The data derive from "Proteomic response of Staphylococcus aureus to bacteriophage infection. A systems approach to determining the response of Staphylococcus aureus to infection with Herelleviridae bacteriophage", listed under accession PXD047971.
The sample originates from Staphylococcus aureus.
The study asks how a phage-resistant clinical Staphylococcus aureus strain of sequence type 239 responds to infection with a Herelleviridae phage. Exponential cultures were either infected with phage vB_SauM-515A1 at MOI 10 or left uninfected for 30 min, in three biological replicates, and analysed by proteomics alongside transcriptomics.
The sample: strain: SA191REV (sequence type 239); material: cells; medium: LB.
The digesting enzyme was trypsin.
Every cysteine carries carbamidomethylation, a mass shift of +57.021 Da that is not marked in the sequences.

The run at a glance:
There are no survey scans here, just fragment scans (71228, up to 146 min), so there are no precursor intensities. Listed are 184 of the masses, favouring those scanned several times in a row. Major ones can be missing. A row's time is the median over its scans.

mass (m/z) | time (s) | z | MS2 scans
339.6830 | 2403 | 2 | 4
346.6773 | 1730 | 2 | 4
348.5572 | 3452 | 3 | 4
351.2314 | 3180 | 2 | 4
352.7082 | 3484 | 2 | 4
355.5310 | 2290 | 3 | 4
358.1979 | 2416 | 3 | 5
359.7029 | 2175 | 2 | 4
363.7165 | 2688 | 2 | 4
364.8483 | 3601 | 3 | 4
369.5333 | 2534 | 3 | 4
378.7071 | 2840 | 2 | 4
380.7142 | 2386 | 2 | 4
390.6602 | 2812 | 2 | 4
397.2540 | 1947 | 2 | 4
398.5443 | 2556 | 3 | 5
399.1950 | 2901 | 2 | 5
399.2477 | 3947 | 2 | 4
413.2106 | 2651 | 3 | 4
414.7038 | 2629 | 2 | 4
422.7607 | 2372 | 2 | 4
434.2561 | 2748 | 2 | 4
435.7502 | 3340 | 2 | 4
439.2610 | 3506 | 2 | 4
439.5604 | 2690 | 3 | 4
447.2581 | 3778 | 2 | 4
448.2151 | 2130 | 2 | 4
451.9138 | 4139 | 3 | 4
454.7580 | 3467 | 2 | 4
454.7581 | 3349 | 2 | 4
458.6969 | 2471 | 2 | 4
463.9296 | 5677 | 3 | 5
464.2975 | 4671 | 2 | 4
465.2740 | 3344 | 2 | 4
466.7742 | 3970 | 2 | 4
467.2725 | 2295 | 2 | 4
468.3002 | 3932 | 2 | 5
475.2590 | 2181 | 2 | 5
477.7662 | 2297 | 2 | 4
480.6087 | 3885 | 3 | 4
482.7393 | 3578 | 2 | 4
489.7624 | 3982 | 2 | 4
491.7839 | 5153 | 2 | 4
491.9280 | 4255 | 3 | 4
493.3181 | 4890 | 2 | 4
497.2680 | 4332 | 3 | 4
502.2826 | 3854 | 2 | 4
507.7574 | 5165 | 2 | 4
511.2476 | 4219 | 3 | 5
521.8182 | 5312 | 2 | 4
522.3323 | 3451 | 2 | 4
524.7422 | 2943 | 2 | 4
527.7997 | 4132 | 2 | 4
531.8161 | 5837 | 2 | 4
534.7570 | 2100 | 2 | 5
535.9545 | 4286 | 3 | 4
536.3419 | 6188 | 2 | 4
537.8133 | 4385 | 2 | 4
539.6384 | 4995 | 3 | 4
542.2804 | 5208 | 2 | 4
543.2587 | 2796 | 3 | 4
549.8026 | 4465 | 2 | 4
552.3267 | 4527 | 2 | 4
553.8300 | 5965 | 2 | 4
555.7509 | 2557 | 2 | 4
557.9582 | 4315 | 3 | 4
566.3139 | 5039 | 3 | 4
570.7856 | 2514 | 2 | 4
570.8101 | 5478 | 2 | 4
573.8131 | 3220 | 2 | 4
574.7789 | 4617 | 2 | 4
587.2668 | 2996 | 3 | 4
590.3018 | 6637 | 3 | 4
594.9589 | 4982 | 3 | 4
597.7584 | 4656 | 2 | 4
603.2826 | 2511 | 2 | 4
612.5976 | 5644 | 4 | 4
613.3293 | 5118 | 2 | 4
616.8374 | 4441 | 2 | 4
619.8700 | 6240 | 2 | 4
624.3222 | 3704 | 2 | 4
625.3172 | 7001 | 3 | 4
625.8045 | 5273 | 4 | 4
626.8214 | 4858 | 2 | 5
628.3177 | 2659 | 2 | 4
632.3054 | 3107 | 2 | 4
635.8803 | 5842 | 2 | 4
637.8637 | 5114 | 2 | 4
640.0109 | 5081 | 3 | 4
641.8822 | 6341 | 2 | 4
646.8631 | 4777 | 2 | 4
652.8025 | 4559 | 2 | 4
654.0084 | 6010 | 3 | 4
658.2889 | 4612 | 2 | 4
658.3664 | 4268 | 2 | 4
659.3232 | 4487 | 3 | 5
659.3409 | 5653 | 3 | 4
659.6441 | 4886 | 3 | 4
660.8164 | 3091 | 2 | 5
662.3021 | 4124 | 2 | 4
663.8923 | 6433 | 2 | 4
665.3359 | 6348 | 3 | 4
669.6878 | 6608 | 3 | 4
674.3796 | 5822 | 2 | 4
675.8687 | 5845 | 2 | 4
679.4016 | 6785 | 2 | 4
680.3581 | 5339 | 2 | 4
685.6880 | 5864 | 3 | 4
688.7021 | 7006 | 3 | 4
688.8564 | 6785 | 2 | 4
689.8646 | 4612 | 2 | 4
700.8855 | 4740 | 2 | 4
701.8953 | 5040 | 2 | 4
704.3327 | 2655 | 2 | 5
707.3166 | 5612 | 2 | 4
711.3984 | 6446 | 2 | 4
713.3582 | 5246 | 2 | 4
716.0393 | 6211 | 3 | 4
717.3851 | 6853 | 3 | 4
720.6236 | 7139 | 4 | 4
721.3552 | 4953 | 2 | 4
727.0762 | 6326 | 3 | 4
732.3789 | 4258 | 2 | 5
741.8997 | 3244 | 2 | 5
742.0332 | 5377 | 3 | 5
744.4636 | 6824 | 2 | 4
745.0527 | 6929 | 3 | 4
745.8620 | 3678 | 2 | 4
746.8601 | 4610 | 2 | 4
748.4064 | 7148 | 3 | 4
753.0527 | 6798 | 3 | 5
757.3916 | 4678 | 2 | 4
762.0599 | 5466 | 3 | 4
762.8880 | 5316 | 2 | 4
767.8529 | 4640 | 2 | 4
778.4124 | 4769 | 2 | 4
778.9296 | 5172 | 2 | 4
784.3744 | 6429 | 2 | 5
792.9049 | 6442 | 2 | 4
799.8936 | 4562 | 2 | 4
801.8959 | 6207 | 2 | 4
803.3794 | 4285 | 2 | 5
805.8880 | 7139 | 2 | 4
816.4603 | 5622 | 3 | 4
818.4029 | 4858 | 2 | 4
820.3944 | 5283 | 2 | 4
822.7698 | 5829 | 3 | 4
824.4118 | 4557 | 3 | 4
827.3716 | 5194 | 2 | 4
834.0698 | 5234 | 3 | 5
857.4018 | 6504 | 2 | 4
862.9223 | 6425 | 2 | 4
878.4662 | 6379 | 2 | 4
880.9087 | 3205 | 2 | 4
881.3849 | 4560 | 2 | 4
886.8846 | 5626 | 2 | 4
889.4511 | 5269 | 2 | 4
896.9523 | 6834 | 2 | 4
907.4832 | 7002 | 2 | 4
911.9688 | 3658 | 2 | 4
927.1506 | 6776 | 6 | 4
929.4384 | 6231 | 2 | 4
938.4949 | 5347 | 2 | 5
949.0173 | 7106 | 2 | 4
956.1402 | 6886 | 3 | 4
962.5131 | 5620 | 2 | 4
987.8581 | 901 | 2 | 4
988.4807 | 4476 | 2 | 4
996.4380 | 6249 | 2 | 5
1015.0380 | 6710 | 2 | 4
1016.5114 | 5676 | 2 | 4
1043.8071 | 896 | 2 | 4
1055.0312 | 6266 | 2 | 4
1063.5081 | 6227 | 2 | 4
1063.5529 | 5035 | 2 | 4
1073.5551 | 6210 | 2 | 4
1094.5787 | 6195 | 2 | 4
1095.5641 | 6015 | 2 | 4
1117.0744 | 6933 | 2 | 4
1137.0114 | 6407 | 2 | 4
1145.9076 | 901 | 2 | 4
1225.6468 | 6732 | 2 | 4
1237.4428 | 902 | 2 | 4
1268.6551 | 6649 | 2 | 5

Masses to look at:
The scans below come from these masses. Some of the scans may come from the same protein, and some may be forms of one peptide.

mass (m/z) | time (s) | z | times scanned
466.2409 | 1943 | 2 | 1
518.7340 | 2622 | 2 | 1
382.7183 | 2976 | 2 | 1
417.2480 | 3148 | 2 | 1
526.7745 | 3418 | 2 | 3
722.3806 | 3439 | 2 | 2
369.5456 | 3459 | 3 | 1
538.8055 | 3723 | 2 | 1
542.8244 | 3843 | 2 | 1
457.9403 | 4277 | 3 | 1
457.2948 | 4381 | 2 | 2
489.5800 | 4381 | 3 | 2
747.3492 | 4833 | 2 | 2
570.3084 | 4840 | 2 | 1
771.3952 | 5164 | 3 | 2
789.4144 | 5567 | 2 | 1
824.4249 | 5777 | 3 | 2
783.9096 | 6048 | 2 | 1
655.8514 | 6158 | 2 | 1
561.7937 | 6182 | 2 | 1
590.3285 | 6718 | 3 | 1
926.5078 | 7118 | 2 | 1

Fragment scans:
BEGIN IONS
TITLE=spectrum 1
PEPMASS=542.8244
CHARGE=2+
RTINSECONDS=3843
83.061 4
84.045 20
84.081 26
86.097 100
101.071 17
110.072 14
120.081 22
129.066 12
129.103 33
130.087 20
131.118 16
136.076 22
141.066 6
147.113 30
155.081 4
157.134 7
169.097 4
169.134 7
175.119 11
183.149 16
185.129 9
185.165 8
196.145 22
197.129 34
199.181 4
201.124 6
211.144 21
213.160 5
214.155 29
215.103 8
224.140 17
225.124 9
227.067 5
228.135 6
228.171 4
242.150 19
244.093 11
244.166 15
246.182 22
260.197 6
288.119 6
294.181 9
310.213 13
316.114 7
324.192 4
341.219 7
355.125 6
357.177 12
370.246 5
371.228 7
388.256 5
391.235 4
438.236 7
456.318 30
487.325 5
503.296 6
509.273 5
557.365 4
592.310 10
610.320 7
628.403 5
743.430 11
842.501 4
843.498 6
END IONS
Match: QLVDATPIVK selected as M+1
Conf.: 90%
Competing matches: nothing close
From: O-acetyltransferase OatA (oatA, Q99R71)
Peak labels: 84.045 [imm Q-NH3], 84.081 [imm K-NH3], 86.097 [imm L/I], 101.071 [a1], 129.103 [y1-H2O], 130.087 [y1-NH3], 147.113 [y1], 183.149 [int(PI-CO)], 185.165 [int(LV-CO)], 211.144 [int(PI)], 213.160 [int(LV)], 214.155 [a2], 215.103 [int(VD)], 224.140 [b2-H2O], 225.124 [b2-NH3], 228.171 [y2-H2O], 242.150 [b2], 246.182 [y2], 288.119 [int(DAT)], 310.213 [int(PIV)], 324.192 [b3-NH3], 341.219 [b3], 438.236 [b4-H2O], 456.318 [y4], 509.273 [b5-H2O], 557.365 [y5], 610.320 [b6-H2O], 628.403 [y6], 743.430 [y7], 842.501 [y8], 843.498 [y8 isotope]

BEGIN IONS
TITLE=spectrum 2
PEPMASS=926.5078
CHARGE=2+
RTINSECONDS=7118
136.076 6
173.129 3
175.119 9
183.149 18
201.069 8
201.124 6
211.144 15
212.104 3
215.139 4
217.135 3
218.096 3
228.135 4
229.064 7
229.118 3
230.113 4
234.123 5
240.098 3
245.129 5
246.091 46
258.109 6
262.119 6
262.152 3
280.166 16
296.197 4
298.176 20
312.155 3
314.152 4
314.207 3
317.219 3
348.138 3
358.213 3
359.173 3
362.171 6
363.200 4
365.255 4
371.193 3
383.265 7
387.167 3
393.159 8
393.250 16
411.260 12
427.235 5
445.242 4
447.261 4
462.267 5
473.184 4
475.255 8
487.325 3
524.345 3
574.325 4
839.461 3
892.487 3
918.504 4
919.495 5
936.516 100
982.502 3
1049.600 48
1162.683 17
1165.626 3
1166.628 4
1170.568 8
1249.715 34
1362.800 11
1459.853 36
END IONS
Match: MNFPLSIIPTYIVTSR
Conf.: 99%
Competing matches: nothing close
From: TagG homolog (Q9LC43)
Peak labels: 136.076 [imm Y], 173.129 [int(LS-CO)], 175.119 [y1], 183.149 [int(PL-CO)], 201.124 [int(LS)], 211.144 [int(PL)], 217.135 [int(FP-CO)], 218.096 [a2], 229.064 [b2-NH3], 234.123 [int(NF-CO)], 245.129 [int(FP)], 246.091 [b2], 262.119 [int(NF)], 262.152 [y2], 280.166 [int(PLS-H2O)], 296.197 [int(LSI-H2O)], 298.176 [int(PLS)], 314.207 [int(LSI)], 358.213 [int(FPL)], 359.173 [int(NFP)], 362.171 [int(PTY)], 363.200 [y3], 393.159 [b3], 411.260 [int(PLSI)], 445.242 [y4-NH3], 462.267 [y4], 473.184 [b4-NH3], 475.255 [int(IPTY)], 524.345 [int(PLSII)], 574.325 [int(PTYIV)], 839.461 [y7], 918.504 [y8-H2O], 919.495 [y8-NH3], 936.516 [y8], 1049.600 [y9], 1162.683 [y10], 1249.715 [y11], 1362.800 [y12], 1459.853 [y13]

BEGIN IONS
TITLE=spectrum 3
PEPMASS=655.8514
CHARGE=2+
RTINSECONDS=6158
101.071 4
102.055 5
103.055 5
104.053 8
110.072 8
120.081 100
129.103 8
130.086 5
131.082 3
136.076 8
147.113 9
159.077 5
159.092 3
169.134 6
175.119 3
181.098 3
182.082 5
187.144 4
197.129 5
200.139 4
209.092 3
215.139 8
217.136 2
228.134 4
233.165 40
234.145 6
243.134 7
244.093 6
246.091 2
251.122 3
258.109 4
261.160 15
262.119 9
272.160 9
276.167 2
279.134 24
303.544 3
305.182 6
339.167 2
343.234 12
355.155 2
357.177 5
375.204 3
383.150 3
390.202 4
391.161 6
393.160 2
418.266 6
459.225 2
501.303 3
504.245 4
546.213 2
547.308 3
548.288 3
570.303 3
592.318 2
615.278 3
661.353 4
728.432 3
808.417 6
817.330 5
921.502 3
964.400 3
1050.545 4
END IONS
Match: FLELFNELASK
Conf.: 99%
Competing matches: nothing close
From: Uncharacterized protein (E2D9B4)
Peak labels: 102.055 [imm E], 120.081 [imm F], 129.103 [y1-H2O], 130.086 [y1-NH3], 131.082 [int(AS-CO)], 147.113 [y1], 159.077 [int(AS)], 215.139 [int(LE-CO)], 233.165 [a2], 234.145 [y2], 243.134 [int(LE)], 244.093 [int(NE)], 261.160 [b2], 262.119 [int(FN)], 272.160 [int(LAS)], 305.182 [y3], 339.167 [int(NEL-H2O)], 357.177 [int(NEL)], 375.204 [int(LFN)], 390.202 [b3], 391.161 [int(FNE)], 418.266 [y4], 504.245 [int(ELFN)], 547.308 [y5], 661.353 [y6], 808.417 [y7], 921.502 [y8], 1050.545 [y9]

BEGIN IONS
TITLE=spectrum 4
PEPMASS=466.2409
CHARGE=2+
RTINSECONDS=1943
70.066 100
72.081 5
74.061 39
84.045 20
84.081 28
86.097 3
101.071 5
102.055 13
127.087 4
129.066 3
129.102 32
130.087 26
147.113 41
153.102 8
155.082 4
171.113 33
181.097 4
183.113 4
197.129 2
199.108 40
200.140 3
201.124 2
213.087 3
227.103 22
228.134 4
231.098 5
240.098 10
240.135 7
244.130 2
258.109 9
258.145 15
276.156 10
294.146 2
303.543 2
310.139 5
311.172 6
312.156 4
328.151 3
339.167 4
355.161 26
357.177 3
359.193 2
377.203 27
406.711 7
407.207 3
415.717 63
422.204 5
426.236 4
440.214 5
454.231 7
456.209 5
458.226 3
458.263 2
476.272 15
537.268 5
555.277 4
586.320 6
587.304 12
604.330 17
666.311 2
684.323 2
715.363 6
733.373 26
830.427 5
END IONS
Match: TPEQVTEK
Conf.: 99%
Competing matches: nothing close
From: Acid sugar phosphatase (nagD, Q99VE8)
Peak labels: 70.066 [imm P], 72.081 [imm V], 74.061 [a1], 84.045 [imm E-H2O], 84.081 [imm K-NH3], 101.071 [imm Q], 102.055 [imm E], 129.102 [y1-H2O], 130.087 [y1-NH3], 147.113 [y1], 171.113 [a2], 181.097 [b2-H2O], 183.113 [int(VT-H2O)], 199.108 [b2], 200.140 [int(QV-CO)], 201.124 [int(VT)], 213.087 [int(TE-H2O)], 227.103 [int(PE)], 228.134 [int(QV)], 231.098 [int(TE)], 240.098 [int(EQ-H2O)], 258.109 [int(EQ)], 258.145 [y2-H2O], 276.156 [y2], 310.139 [b3-H2O], 328.151 [b3], 339.167 [int(EQV-H2O)], 355.161 [int(PEQ)], 357.177 [int(EQV)], 359.193 [y3-H2O], 377.203 [y3], 406.711 [y7-H2O++], 407.207 [y7-NH3++], 415.717 [y7++], 454.231 [int(PEQV)], 456.209 [b4], 458.226 [int(EQVT)], 458.263 [y4-H2O], 476.272 [y4], 537.268 [b5-H2O], 555.277 [b5], 586.320 [y5-H2O], 587.304 [y5-NH3], 604.330 [y5], 684.323 [int(PEQVTE)], 715.363 [y6-H2O], 733.373 [y6], 830.427 [y7]

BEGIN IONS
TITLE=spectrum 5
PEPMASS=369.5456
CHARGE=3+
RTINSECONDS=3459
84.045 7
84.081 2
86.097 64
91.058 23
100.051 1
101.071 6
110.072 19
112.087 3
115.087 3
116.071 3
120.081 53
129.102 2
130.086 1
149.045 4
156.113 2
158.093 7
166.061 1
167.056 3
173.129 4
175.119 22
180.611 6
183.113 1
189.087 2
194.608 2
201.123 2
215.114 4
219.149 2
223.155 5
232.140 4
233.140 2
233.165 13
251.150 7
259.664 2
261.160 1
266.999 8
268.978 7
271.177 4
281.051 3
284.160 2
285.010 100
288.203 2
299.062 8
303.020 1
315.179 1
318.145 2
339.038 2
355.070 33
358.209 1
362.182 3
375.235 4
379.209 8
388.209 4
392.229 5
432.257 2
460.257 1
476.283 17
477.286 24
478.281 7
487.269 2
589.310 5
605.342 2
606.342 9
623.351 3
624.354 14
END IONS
Match: HIHLQVFGR
Conf.: 99%
Competing matches: nothing close
From: Acylphosphatase (acyP, Q99U83)
Peak labels: 84.045 [imm Q-NH3], 86.097 [imm L/I], 101.071 [imm Q], 110.072 [imm H], 112.087 [imm R-NH3], 120.081 [imm F], 158.093 [y1-NH3], 175.119 [y1], 194.608 [b3++], 215.114 [y2-NH3], 223.155 [a2], 232.140 [y2], 233.140 [b2-H2O], 251.150 [b2], 315.179 [b5++], 362.182 [y3-NH3], 379.209 [y3], 388.209 [b3], 478.281 [y4], 589.310 [y5-NH3], 606.342 [y5]

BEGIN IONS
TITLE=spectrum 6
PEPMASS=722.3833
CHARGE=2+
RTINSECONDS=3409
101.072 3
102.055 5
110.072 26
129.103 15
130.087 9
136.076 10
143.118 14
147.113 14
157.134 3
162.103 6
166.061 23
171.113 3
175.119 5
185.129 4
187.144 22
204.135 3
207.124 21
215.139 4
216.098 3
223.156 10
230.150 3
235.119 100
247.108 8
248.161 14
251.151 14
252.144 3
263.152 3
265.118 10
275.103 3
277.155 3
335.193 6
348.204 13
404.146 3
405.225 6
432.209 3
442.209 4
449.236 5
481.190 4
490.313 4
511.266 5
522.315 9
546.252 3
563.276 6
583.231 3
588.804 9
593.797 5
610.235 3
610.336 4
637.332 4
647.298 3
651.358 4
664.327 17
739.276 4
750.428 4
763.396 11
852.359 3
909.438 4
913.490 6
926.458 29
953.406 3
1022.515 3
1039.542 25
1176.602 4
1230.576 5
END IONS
Match: GIPHLYVTNNSTK
Conf.: 99%
Competing matches: nothing close
From: Acid sugar phosphatase (nagD, Q99VE8)
Peak labels: 110.072 [imm H], 129.103 [y1-H2O], 130.087 [y1-NH3], 136.076 [imm Y], 143.118 [a2], 147.113 [y1], 171.113 [b2], 207.124 [int(PH-CO)], 216.098 [int(TN)], 223.156 [int(HL-CO)], 230.150 [y2-H2O], 235.119 [int(PH)], 248.161 [y2], 251.151 [int(HL)], 277.155 [int(LY)], 335.193 [y3], 348.204 [int(IPH)], 405.225 [b4], 432.209 [y4-NH3], 449.236 [y4], 511.266 [y9-H2O++], 546.252 [y5-NH3], 563.276 [y5], 588.804 [y10++], 610.336 [int(PHLYV)], 637.332 [y11++], 647.298 [y6-NH3], 664.327 [y6], 763.396 [y7], 909.438 [y8-NH3], 926.458 [y8], 1022.515 [y9-NH3], 1039.542 [y9], 1176.602 [y10]

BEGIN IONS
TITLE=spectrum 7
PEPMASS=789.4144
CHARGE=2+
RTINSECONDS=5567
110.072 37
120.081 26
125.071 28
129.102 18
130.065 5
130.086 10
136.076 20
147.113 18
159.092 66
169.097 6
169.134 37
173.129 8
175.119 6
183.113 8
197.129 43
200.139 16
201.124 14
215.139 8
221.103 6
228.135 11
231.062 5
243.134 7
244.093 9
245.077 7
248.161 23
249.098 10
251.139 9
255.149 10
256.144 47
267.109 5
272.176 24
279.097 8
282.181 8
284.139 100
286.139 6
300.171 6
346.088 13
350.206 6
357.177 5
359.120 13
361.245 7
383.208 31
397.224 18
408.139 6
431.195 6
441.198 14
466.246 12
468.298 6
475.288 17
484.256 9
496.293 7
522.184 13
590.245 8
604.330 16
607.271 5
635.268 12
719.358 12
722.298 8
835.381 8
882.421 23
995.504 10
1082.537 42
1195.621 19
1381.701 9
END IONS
Match: VPWISIYDENITK
Conf.: 99%
Competing matches: nothing close
From: Uncharacterized protein (E2D9B4)
Peak labels: 129.102 [y1-H2O], 130.086 [y1-NH3], 136.076 [imm Y], 147.113 [y1], 159.092 [imm W], 169.134 [a2], 197.129 [b2], 248.161 [y2], 357.177 [int(ENI)], 359.120 [int(DEN)], 361.245 [y3], 383.208 [b3], 397.224 [int(PWI)], 408.139 [int(YDE)], 468.298 [a4], 475.288 [y4], 484.256 [int(PWIS)], 496.293 [b4], 522.184 [int(YDEN)], 604.330 [y5], 719.358 [y6], 882.421 [y7], 995.504 [y8], 1082.537 [y9], 1195.621 [y10], 1381.701 [y11]

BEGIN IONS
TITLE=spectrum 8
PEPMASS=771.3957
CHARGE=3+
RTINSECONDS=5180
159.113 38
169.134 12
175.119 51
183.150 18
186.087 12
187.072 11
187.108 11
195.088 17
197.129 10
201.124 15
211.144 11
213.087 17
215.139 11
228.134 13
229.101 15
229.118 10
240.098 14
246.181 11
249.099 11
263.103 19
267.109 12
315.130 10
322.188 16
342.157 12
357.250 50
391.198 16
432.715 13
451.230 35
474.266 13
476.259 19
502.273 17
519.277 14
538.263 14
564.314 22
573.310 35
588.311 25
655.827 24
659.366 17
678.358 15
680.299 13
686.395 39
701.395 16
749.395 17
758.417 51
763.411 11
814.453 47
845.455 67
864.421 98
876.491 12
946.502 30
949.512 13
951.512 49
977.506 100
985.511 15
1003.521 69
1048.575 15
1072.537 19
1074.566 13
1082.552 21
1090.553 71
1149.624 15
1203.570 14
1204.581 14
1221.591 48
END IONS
Match: none found
A peptide near this m/z would explain some peaks: LAHEINADLIMSGTSGLNAVER, charge 3, m/z 771.06; its peaks: 175.119 [y1], 322.188 [b3], 451.230 [b4], 474.266 [y4], 564.314 [b5], 588.311 [y5], 678.358 [b6], 701.395 [y6], 749.395 [b7], 758.417 [y7], 864.421 [b8], 977.506 [b9], 1003.521 [y10], 1090.553 [y11], 1221.591 [y12]

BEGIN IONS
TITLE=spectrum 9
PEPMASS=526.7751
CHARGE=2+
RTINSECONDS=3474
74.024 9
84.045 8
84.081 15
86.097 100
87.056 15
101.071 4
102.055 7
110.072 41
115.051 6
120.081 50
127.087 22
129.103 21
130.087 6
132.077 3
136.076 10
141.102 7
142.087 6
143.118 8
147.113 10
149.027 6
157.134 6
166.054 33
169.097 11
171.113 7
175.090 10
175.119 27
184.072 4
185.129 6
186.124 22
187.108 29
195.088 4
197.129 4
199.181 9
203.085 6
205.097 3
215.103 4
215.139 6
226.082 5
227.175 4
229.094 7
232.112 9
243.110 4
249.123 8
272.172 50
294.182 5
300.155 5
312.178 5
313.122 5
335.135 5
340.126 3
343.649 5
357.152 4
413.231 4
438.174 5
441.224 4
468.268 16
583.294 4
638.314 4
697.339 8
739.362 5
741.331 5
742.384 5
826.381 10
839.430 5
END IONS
Match: NVPPTYSFK
Conf.: 99%
Competing matches: nothing close
From: Acid sugar phosphatase (nagD, Q99VE8)
Peak labels: 84.081 [imm K-NH3], 87.056 [a1], 120.081 [imm F], 129.103 [y1-H2O], 130.087 [y1-NH3], 136.076 [imm Y], 147.113 [y1], 186.124 [a2], 294.182 [y2], 742.384 [y6], 839.430 [y7]

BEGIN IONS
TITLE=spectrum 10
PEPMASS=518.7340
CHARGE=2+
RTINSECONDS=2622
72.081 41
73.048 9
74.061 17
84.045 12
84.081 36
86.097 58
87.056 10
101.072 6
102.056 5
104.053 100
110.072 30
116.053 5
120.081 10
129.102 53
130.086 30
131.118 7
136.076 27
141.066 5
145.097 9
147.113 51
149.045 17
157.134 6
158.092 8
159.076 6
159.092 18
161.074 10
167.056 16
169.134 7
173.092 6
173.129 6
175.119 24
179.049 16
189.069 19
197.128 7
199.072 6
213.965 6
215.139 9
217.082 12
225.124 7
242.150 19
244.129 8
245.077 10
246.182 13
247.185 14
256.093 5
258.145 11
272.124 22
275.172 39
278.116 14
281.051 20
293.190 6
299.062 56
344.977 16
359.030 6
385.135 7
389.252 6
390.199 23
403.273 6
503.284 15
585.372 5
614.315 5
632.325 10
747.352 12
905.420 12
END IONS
Match: MGTDEIDGAK
Conf.: 99%
Competing matches: nothing close
From: Acid sugar phosphatase (nagD, Q99VE8)
Peak labels: 74.061 [imm T], 84.045 [imm E-H2O], 84.081 [imm K-NH3], 86.097 [imm L/I], 102.056 [imm E], 104.053 [imm M], 129.102 [y1-H2O], 130.086 [y1-NH3], 147.113 [y1], 161.074 [a2], 189.069 [b2], 258.145 [y3-NH3], 275.172 [y3], 390.199 [y4], 503.284 [y5], 614.315 [y6-H2O], 632.325 [y6], 747.352 [y7], 905.420 [y9]

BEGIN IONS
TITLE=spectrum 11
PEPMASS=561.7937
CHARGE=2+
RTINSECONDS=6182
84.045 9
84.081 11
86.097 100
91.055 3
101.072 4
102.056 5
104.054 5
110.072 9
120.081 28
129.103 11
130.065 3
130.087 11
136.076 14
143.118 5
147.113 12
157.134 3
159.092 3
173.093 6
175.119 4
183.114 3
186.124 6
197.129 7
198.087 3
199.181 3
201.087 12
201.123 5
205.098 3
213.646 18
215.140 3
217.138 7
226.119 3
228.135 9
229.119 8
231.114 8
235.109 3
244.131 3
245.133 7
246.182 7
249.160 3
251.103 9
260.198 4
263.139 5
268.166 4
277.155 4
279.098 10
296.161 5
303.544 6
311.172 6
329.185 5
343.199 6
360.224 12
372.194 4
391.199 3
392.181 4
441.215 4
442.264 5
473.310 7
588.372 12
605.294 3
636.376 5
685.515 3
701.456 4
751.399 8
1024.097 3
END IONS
Match: [Gln->pyro-Glu]-QFIDYLNVK
Conf.: 99%
Competing matches: nothing close
From: Acid sugar phosphatase (nagD, Q99VE8)
Peak labels: 84.045 [a1], 84.081 [imm K-NH3], 86.097 [imm L/I], 101.072 [imm Q], 120.081 [imm F], 129.103 [y1-H2O], 130.087 [y1-NH3], 136.076 [imm Y], 147.113 [y1], 201.123 [int(ID-CO)], 228.135 [int(LN)], 229.119 [int(ID)], 231.114 [a2], 246.182 [y2], 249.160 [int(YL-CO)], 251.103 [int(DY-CO)], 277.155 [int(YL)], 279.098 [int(DY)], 343.199 [y3-NH3], 360.224 [y3], 372.194 [b3], 391.199 [int(YLN)], 392.181 [int(IDY)], 473.310 [y4], 636.376 [y5], 751.399 [y6]

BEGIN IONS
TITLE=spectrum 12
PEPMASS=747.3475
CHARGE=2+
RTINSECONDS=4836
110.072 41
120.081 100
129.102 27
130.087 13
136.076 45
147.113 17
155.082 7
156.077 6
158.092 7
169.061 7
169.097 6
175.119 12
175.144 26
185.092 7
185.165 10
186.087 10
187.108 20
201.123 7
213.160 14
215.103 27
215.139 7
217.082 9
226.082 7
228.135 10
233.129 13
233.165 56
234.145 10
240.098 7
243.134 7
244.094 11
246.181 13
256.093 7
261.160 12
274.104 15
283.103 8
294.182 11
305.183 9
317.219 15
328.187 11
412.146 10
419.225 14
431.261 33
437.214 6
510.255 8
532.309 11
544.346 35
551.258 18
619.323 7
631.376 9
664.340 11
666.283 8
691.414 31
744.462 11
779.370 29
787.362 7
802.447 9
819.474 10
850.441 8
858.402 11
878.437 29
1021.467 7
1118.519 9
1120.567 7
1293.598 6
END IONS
Match: FIDPYANYSEFK
Conf.: 95%
Competing matches: nothing close
From: Uncharacterized protein (E2D9B4)
Peak labels: 120.081 [imm F], 129.102 [y1-H2O], 130.087 [y1-NH3], 136.076 [imm Y], 147.113 [y1], 233.165 [a2], 261.160 [b2], 294.182 [y2], 510.255 [y4], 787.362 [y6], 858.402 [y7], 1021.467 [y8], 1118.519 [y9]

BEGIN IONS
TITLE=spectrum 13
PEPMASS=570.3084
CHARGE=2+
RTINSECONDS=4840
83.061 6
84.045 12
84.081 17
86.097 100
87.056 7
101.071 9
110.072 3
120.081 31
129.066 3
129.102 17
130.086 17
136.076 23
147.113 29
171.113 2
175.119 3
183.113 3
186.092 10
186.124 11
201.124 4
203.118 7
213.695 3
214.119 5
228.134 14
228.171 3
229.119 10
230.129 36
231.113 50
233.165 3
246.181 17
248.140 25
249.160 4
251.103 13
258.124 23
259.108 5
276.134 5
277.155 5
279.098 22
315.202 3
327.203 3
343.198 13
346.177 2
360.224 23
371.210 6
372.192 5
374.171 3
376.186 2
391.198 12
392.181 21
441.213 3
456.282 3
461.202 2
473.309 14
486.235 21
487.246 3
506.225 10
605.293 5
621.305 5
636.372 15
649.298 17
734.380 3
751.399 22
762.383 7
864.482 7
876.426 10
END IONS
Relative to scan 11, this peptide measures about 17.03 Da heavier. Shared peaks include that scan's y1, y2, y3, y4, y5 and y6.
Match: QFIDYLNVK
Conf.: 99%
Competing matches: nothing close
From: Acid sugar phosphatase (nagD, Q99VE8)
Peak labels: 84.045 [imm Q-NH3], 84.081 [imm K-NH3], 86.097 [imm L/I], 87.056 [imm N], 101.071 [a1], 120.081 [imm F], 129.102 [y1-H2O], 130.086 [y1-NH3], 136.076 [imm Y], 147.113 [y1], 186.124 [int(NV-CO)], 201.124 [int(ID-CO)], 214.119 [int(NV)], 228.134 [int(LN)], 228.171 [y2-H2O], 229.119 [int(ID)], 246.181 [y2], 248.140 [a2], 249.160 [int(YL-CO)], 251.103 [int(DY-CO)], 258.124 [b2-H2O], 259.108 [b2-NH3], 276.134 [b2], 277.155 [int(YL)], 279.098 [int(DY)], 327.203 [int(LNV)], 343.198 [y3-NH3], 360.224 [y3], 371.210 [b3-H2O], 372.192 [b3-NH3], 376.186 [int(FID)], 391.198 [int(YLN)], 392.181 [int(IDY)], 456.282 [y4-NH3], 473.309 [y4], 486.235 [b4-H2O], 506.225 [int(DYLN)], 636.372 [y5], 649.298 [b5-H2O], 734.380 [y6-NH3], 751.399 [y6], 762.383 [b6-H2O], 864.482 [y7], 876.426 [b7-H2O]

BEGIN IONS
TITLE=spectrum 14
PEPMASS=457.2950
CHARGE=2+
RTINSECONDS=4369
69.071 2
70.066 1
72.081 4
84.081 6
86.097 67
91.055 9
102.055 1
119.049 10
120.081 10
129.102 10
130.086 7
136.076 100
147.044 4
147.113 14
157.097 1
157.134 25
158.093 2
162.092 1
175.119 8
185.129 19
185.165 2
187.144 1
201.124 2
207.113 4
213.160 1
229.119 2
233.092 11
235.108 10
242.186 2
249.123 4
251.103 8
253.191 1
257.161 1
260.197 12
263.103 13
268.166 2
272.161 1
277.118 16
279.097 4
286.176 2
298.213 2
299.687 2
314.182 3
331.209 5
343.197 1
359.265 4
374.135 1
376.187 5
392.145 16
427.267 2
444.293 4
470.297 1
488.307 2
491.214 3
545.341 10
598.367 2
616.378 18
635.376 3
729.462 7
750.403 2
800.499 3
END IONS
Match: LAIATLGVR
Conf.: 99%
Competing matches: nothing close
From: Acid sugar phosphatase (nagD, Q99VE8)
Peak labels: 72.081 [imm V], 86.097 [imm L/I], 157.134 [a2], 158.093 [y1-NH3], 175.119 [y1], 185.129 [b2], 257.161 [y2-NH3], 268.166 [int(IAT-H2O)], 272.161 [int(TLG)], 286.176 [int(IAT)], 298.213 [b3], 299.687 [y6-H2O++], 314.182 [y3-NH3], 331.209 [y3], 343.197 [int(ATLG)], 427.267 [y4-NH3], 444.293 [y4], 470.297 [b5], 545.341 [y5], 598.367 [y6-H2O], 616.378 [y6], 729.462 [y7], 800.499 [y8]

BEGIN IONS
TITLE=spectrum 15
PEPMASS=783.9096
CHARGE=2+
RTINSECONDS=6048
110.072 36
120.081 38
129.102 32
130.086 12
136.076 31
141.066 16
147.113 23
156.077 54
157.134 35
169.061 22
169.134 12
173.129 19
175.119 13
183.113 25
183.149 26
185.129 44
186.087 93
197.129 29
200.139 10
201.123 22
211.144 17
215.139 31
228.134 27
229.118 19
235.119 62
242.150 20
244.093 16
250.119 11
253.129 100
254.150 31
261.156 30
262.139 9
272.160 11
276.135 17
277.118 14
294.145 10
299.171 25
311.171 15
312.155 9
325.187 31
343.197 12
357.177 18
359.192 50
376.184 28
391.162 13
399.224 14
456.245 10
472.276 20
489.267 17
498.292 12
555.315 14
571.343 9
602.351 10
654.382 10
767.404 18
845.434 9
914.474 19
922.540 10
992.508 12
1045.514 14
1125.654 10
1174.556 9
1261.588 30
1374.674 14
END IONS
Match: LALNYFNELIDNK
Conf.: 99%
Competing matches: nothing close
From: Uncharacterized protein (E2D9B4)
Peak labels: 120.081 [imm F], 129.102 [y1-H2O], 130.086 [y1-NH3], 136.076 [imm Y], 147.113 [y1], 157.134 [a2], 185.129 [b2], 261.156 [y2], 376.184 [y3], 489.267 [y4], 602.351 [y5], 845.434 [y7], 992.508 [y8]
Probably co-isolated: AGITVGVADIVVLPDK, charge 2, m/z 783.96; its peaks: 242.150 [b3], 262.139 [y2], 343.197 [b4], 359.192 [y3], 472.276 [y4], 571.343 [y5], 1125.654 [y11]

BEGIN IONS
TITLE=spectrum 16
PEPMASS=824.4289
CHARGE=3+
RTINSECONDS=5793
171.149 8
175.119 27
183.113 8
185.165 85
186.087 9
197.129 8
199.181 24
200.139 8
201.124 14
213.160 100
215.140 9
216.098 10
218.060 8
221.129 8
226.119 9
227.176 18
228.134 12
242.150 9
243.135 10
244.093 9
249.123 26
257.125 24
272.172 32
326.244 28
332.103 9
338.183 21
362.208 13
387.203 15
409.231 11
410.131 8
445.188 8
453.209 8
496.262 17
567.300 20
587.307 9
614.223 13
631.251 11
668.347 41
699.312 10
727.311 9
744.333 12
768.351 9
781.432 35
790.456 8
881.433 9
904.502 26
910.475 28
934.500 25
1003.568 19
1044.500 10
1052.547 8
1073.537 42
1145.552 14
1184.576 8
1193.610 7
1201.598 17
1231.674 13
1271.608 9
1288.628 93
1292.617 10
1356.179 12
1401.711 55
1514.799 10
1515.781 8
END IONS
Match: IVLLGEGCNIISQYEITASHPR selected as M+1
Conf.: 95%
Competing matches: nothing close
From: ATP-binding cassette domain-containing protein (GO814_11590, A0A5A8W1A5)
Peak labels: 175.119 [y1], 183.113 [int(IS-H2O)], 185.165 [a2], 197.129 [int(IT-H2O)], 199.181 [int(LL-CO)], 200.139 [int(NI-CO)], 201.124 [int(IS)], 213.160 [b2], 215.140 [int(IT)], 216.098 [int(SQ)], 218.060 [int(GC)], 227.176 [int(LL)], 228.134 [int(NI)], 243.135 [int(EI)], 244.093 [int(GEG)], 272.172 [y2], 326.244 [b3], 332.103 [int(GCN)], 409.231 [y3], 445.188 [int(GCNI)], 496.262 [y4], 567.300 [y5], 668.347 [y6], 781.432 [y7], 910.475 [y8], 1052.547 [b10-NH3], 1073.537 [y9], 1184.576 [y10-NH3], 1201.598 [y10], 1271.608 [y11-NH3], 1288.628 [y11], 1401.711 [y12], 1514.799 [y13]

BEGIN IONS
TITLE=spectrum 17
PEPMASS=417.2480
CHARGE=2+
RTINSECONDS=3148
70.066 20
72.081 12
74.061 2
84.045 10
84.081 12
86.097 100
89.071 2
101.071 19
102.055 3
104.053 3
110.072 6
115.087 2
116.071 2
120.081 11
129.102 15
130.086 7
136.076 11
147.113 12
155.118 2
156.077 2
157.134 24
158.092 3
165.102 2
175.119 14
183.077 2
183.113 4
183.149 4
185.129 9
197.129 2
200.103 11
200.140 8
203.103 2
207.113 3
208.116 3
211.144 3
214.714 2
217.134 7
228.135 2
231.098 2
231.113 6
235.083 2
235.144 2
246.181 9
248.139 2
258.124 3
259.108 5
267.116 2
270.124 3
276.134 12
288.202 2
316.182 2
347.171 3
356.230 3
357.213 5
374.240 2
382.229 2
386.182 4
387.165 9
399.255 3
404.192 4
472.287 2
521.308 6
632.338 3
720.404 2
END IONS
Match: LAQFQVK
Conf.: 99%
Competing matches: nothing close
From: TagG homolog (Q9LC43)
Peak labels: 72.081 [imm V], 84.045 [imm Q-NH3], 84.081 [imm K-NH3], 86.097 [imm L/I], 101.071 [imm Q], 120.081 [imm F], 129.102 [y1-H2O], 130.086 [y1-NH3], 147.113 [y1], 157.134 [a2], 185.129 [b2], 200.103 [int(AQ)], 200.140 [int(QV-CO)], 228.135 [int(QV)], 246.181 [y2], 248.139 [int(QF-CO)], 276.134 [int(QF)], 347.171 [int(AQF)], 356.230 [y3-H2O], 357.213 [y3-NH3], 374.240 [y3], 404.192 [int(QFQ)], 521.308 [y4], 632.338 [y5-NH3], 720.404 [y6]

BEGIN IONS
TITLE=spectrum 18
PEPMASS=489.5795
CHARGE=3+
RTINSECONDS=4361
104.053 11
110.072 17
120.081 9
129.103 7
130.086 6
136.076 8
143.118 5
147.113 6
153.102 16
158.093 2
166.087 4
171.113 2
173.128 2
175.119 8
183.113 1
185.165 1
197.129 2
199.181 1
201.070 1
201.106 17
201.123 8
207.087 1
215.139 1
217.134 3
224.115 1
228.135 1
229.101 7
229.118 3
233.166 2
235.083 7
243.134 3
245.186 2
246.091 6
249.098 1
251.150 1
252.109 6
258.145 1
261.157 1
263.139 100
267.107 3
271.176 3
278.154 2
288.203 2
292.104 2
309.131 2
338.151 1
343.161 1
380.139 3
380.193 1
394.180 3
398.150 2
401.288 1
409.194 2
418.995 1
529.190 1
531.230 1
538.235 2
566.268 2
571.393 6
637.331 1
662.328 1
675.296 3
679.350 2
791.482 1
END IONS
Match: NHGISGLIHEMMK
Conf.: 99%
Competing matches: nothing close
From: TagG homolog (Q9LC43)
Peak labels: 104.053 [imm M], 110.072 [imm H], 129.103 [y1-H2O], 130.086 [y1-NH3], 147.113 [y1], 224.115 [a2], 235.083 [b2-NH3], 252.109 [b2], 258.145 [int(GIS)], 278.154 [y2], 292.104 [b3-NH3], 309.131 [b3], 338.151 [y5++], 380.139 [int(HEM-H2O)], 380.193 [int(IHE)], 398.150 [int(HEM)], 409.194 [y3], 529.190 [int(HEMM)], 538.235 [y4], 566.268 [b6], 662.328 [b7-NH3], 675.296 [y5], 679.350 [b7]

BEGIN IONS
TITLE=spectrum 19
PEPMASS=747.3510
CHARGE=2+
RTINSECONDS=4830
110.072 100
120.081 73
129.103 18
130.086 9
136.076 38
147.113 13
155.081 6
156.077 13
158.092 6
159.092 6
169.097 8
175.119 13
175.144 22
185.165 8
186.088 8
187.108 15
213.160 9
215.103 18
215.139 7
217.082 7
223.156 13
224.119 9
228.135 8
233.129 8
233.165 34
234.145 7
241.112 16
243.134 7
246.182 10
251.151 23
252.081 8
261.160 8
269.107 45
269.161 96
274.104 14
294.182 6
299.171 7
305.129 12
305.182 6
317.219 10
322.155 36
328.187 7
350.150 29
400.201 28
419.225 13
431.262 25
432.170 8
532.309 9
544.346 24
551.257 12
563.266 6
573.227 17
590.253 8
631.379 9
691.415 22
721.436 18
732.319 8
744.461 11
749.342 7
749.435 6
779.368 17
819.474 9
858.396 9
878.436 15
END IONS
Same precursor as scan 12 and at about the same time. Recurring here: scan 12's b2, y1, y2 and y7.
Match: FIDPYANYSEFK
Conf.: 60%
Competing matches: nothing close
From: Uncharacterized protein (E2D9B4), if the peptide is right
Peak labels: 120.081 [imm F], 129.103 [y1-H2O], 130.086 [y1-NH3], 136.076 [imm Y], 147.113 [y1], 233.165 [a2], 261.160 [b2], 294.182 [y2], 551.257 [y9-NH3++], 858.396 [y7]

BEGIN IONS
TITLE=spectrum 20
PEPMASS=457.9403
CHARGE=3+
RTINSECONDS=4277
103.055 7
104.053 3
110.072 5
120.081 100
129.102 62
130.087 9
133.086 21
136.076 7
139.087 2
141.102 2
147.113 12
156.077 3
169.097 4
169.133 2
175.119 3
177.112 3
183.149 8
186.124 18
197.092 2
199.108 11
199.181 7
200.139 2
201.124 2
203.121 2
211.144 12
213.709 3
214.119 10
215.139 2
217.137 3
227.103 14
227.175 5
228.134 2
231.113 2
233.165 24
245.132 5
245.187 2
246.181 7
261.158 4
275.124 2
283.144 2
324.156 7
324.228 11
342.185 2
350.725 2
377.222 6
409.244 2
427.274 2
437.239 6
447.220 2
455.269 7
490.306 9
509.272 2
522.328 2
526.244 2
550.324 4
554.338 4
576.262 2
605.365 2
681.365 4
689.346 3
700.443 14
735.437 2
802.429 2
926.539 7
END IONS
Match: FIGKPEPIIMVK
Conf.: 99%
Competing matches: nothing close
From: Acid sugar phosphatase (nagD, Q99VE8)
Peak labels: 104.053 [imm M], 120.081 [imm F], 129.102 [y1-H2O], 130.087 [y1-NH3], 147.113 [y1], 233.165 [a2], 246.181 [y2], 261.158 [b2], 324.156 [int(PEP)], 324.228 [int(PII)], 350.725 [y6++], 377.222 [y3], 437.239 [int(PEPI)], 455.269 [int(PIIM)], 490.306 [y4], 550.324 [int(PEPII)], 554.338 [int(PIIMV)], 681.365 [int(PEPIIM)], 700.443 [y6], 926.539 [y8]

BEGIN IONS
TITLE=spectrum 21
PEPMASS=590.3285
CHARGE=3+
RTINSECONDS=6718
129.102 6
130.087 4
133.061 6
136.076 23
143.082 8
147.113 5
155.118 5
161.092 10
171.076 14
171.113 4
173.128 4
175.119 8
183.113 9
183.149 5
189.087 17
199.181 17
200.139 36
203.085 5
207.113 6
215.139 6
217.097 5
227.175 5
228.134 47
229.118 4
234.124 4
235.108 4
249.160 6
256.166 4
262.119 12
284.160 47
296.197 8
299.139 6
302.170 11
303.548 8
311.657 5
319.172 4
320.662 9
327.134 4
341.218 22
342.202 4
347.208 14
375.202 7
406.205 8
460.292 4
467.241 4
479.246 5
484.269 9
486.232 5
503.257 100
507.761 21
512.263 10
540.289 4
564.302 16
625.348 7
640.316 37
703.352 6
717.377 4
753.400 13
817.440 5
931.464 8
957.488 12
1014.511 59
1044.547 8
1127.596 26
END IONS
Match: STLLNIIGGFIHPSSGR
Conf.: 99%
Competing matches: nothing close
From: ATP-binding cassette domain-containing protein (GO814_11590, A0A5A8W1A5)
Peak labels: 161.092 [a2], 171.076 [b2-H2O], 171.113 [int(IG)], 175.119 [y1], 189.087 [b2], 199.181 [int(LL-CO)], 200.139 [int(LN-CO)], 215.139 [int(TL)], 227.175 [int(LL)], 228.134 [int(LN)], 262.119 [int(GGF)], 284.160 [b3-H2O], 302.170 [b3], 311.657 [y6-H2O++], 319.172 [y3], 320.662 [y6++], 341.218 [int(LLN)], 375.202 [int(IGGF)], 406.205 [y4], 479.246 [y9++], 486.232 [y5-NH3], 503.257 [y5], 507.761 [y10++], 564.302 [y11++], 640.316 [y6], 753.400 [y7], 957.488 [y9], 1014.511 [y10], 1127.596 [y11]

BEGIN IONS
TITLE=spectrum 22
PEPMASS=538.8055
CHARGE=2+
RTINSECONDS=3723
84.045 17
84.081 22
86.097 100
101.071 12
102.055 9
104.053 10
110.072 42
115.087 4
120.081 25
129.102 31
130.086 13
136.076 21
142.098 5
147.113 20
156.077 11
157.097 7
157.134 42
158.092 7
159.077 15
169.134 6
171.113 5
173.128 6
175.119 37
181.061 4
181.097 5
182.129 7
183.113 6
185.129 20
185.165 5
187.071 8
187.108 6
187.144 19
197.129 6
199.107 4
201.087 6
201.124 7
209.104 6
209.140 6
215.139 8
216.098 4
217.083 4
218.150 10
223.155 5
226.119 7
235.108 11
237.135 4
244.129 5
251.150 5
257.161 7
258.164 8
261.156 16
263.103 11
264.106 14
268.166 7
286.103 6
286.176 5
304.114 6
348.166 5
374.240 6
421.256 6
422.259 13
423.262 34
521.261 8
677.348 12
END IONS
Match: ALTLSSELNK selected as M+1
Conf.: 99%
Competing matches: nothing close
From: Uncharacterized protein (E2D9B4)
Peak labels: 84.045 [imm E-H2O], 84.081 [imm K-NH3], 86.097 [imm L/I], 102.055 [imm E], 129.102 [y1-H2O], 130.086 [y1-NH3], 147.113 [y1], 157.134 [a2], 185.129 [b2], 244.129 [y2-NH3], 261.156 [y2], 268.166 [b3-H2O], 286.103 [int(SSE-H2O)], 286.176 [b3], 304.114 [int(SSE)], 374.240 [y3], 677.348 [y6]

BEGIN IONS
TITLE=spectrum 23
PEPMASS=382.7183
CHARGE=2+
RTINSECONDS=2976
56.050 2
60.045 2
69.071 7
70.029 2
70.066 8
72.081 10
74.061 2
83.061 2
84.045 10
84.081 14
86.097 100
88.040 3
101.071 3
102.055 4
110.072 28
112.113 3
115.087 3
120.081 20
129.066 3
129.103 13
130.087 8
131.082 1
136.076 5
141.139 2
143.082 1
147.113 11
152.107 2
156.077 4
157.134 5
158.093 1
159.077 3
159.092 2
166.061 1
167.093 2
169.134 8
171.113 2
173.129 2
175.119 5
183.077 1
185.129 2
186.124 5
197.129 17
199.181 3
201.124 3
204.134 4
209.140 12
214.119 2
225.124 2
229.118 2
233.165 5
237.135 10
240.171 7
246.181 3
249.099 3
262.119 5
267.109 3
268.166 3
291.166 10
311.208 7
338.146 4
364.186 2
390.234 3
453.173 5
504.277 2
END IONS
Match: IFNVSGK
Conf.: 99%
Competing matches: nothing close
From: Uncharacterized protein (E2D9B4)
Peak labels: 60.045 [imm S], 72.081 [imm V], 84.081 [imm K-NH3], 86.097 [imm L/I], 120.081 [imm F], 129.103 [y1-H2O], 130.087 [y1-NH3], 147.113 [y1], 186.124 [y2-H2O], 204.134 [y2], 214.119 [int(NV)], 233.165 [a2], 262.119 [int(FN)], 291.166 [y3], 390.234 [y4], 504.277 [y5]

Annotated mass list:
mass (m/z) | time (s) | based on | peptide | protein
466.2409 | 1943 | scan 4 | TPEQVTEK | nagD
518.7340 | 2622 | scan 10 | MGTDEIDGAK | nagD
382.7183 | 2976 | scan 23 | IFNVSGK | Uncharacterized protein (E2D9B4)
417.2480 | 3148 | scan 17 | LAQFQVK | TagG homolog (Q9LC43)
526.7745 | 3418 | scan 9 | NVPPTYSFK | nagD
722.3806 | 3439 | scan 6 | GIPHLYVTNNSTK | nagD
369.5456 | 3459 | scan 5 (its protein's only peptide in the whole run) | HIHLQVFGR | acyP (rests on one peptide)
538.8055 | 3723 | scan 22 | ALTLSSELNK selected as M+1 | Uncharacterized protein (E2D9B4)
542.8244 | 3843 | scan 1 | QLVDATPIVK selected as M+1 | oatA
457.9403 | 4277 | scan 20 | FIGKPEPIIMVK | nagD
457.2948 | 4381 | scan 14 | LAIATLGVR | nagD
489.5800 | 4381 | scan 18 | NHGISGLIHEMMK | TagG homolog (Q9LC43)
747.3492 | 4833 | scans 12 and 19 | FIDPYANYSEFK | Uncharacterized protein (E2D9B4)
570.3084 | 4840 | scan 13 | QFIDYLNVK | nagD
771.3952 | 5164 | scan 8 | unknown | -
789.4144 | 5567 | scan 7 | VPWISIYDENITK | Uncharacterized protein (E2D9B4)
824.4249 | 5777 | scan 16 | IVLLGEGCNIISQYEITASHPR selected as M+1 | ATP-binding cassette domain-containing protein (A0A5A8W1A5)
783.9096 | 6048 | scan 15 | LALNYFNELIDNK | Uncharacterized protein (E2D9B4)
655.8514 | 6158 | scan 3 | FLELFNELASK | Uncharacterized protein (E2D9B4)
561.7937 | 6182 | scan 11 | [Gln->pyro-Glu]-QFIDYLNVK | nagD
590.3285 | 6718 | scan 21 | STLLNIIGGFIHPSSGR | ATP-binding cassette domain-containing protein (A0A5A8W1A5)
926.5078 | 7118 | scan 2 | MNFPLSIIPTYIVTSR | TagG homolog (Q9LC43)

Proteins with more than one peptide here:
- Scans 2, 17 and 18: 3 peptides of TagG homolog (Q9LC43). These scans cover residues 21-27, 105-120 and 200-212 of its 349 residues.
- Scans 3, 7, 12, 15, 22 and 23: 6 peptides of Uncharacterized protein (E2D9B4). These scans cover residues 83-95, 140-149, 209-219, 297-309, 388-394 and 400-411 of its 434 residues. Scan 19 may belong here too.
- Scans 4, 6, 9, 10, 11, 13, 14 and 20: 7 peptides of Acid sugar phosphatase (nagD, Q99VE8). These scans cover residues 17-56, 130-138, 179-190 and 240-248 of its 259 residues.
- Scans 16 and 21: 2 peptides of ATP-binding cassette domain-containing protein (GO814_11590, A0A5A8W1A5). These scans cover residues 41-57 and 194-215 of its 246 residues.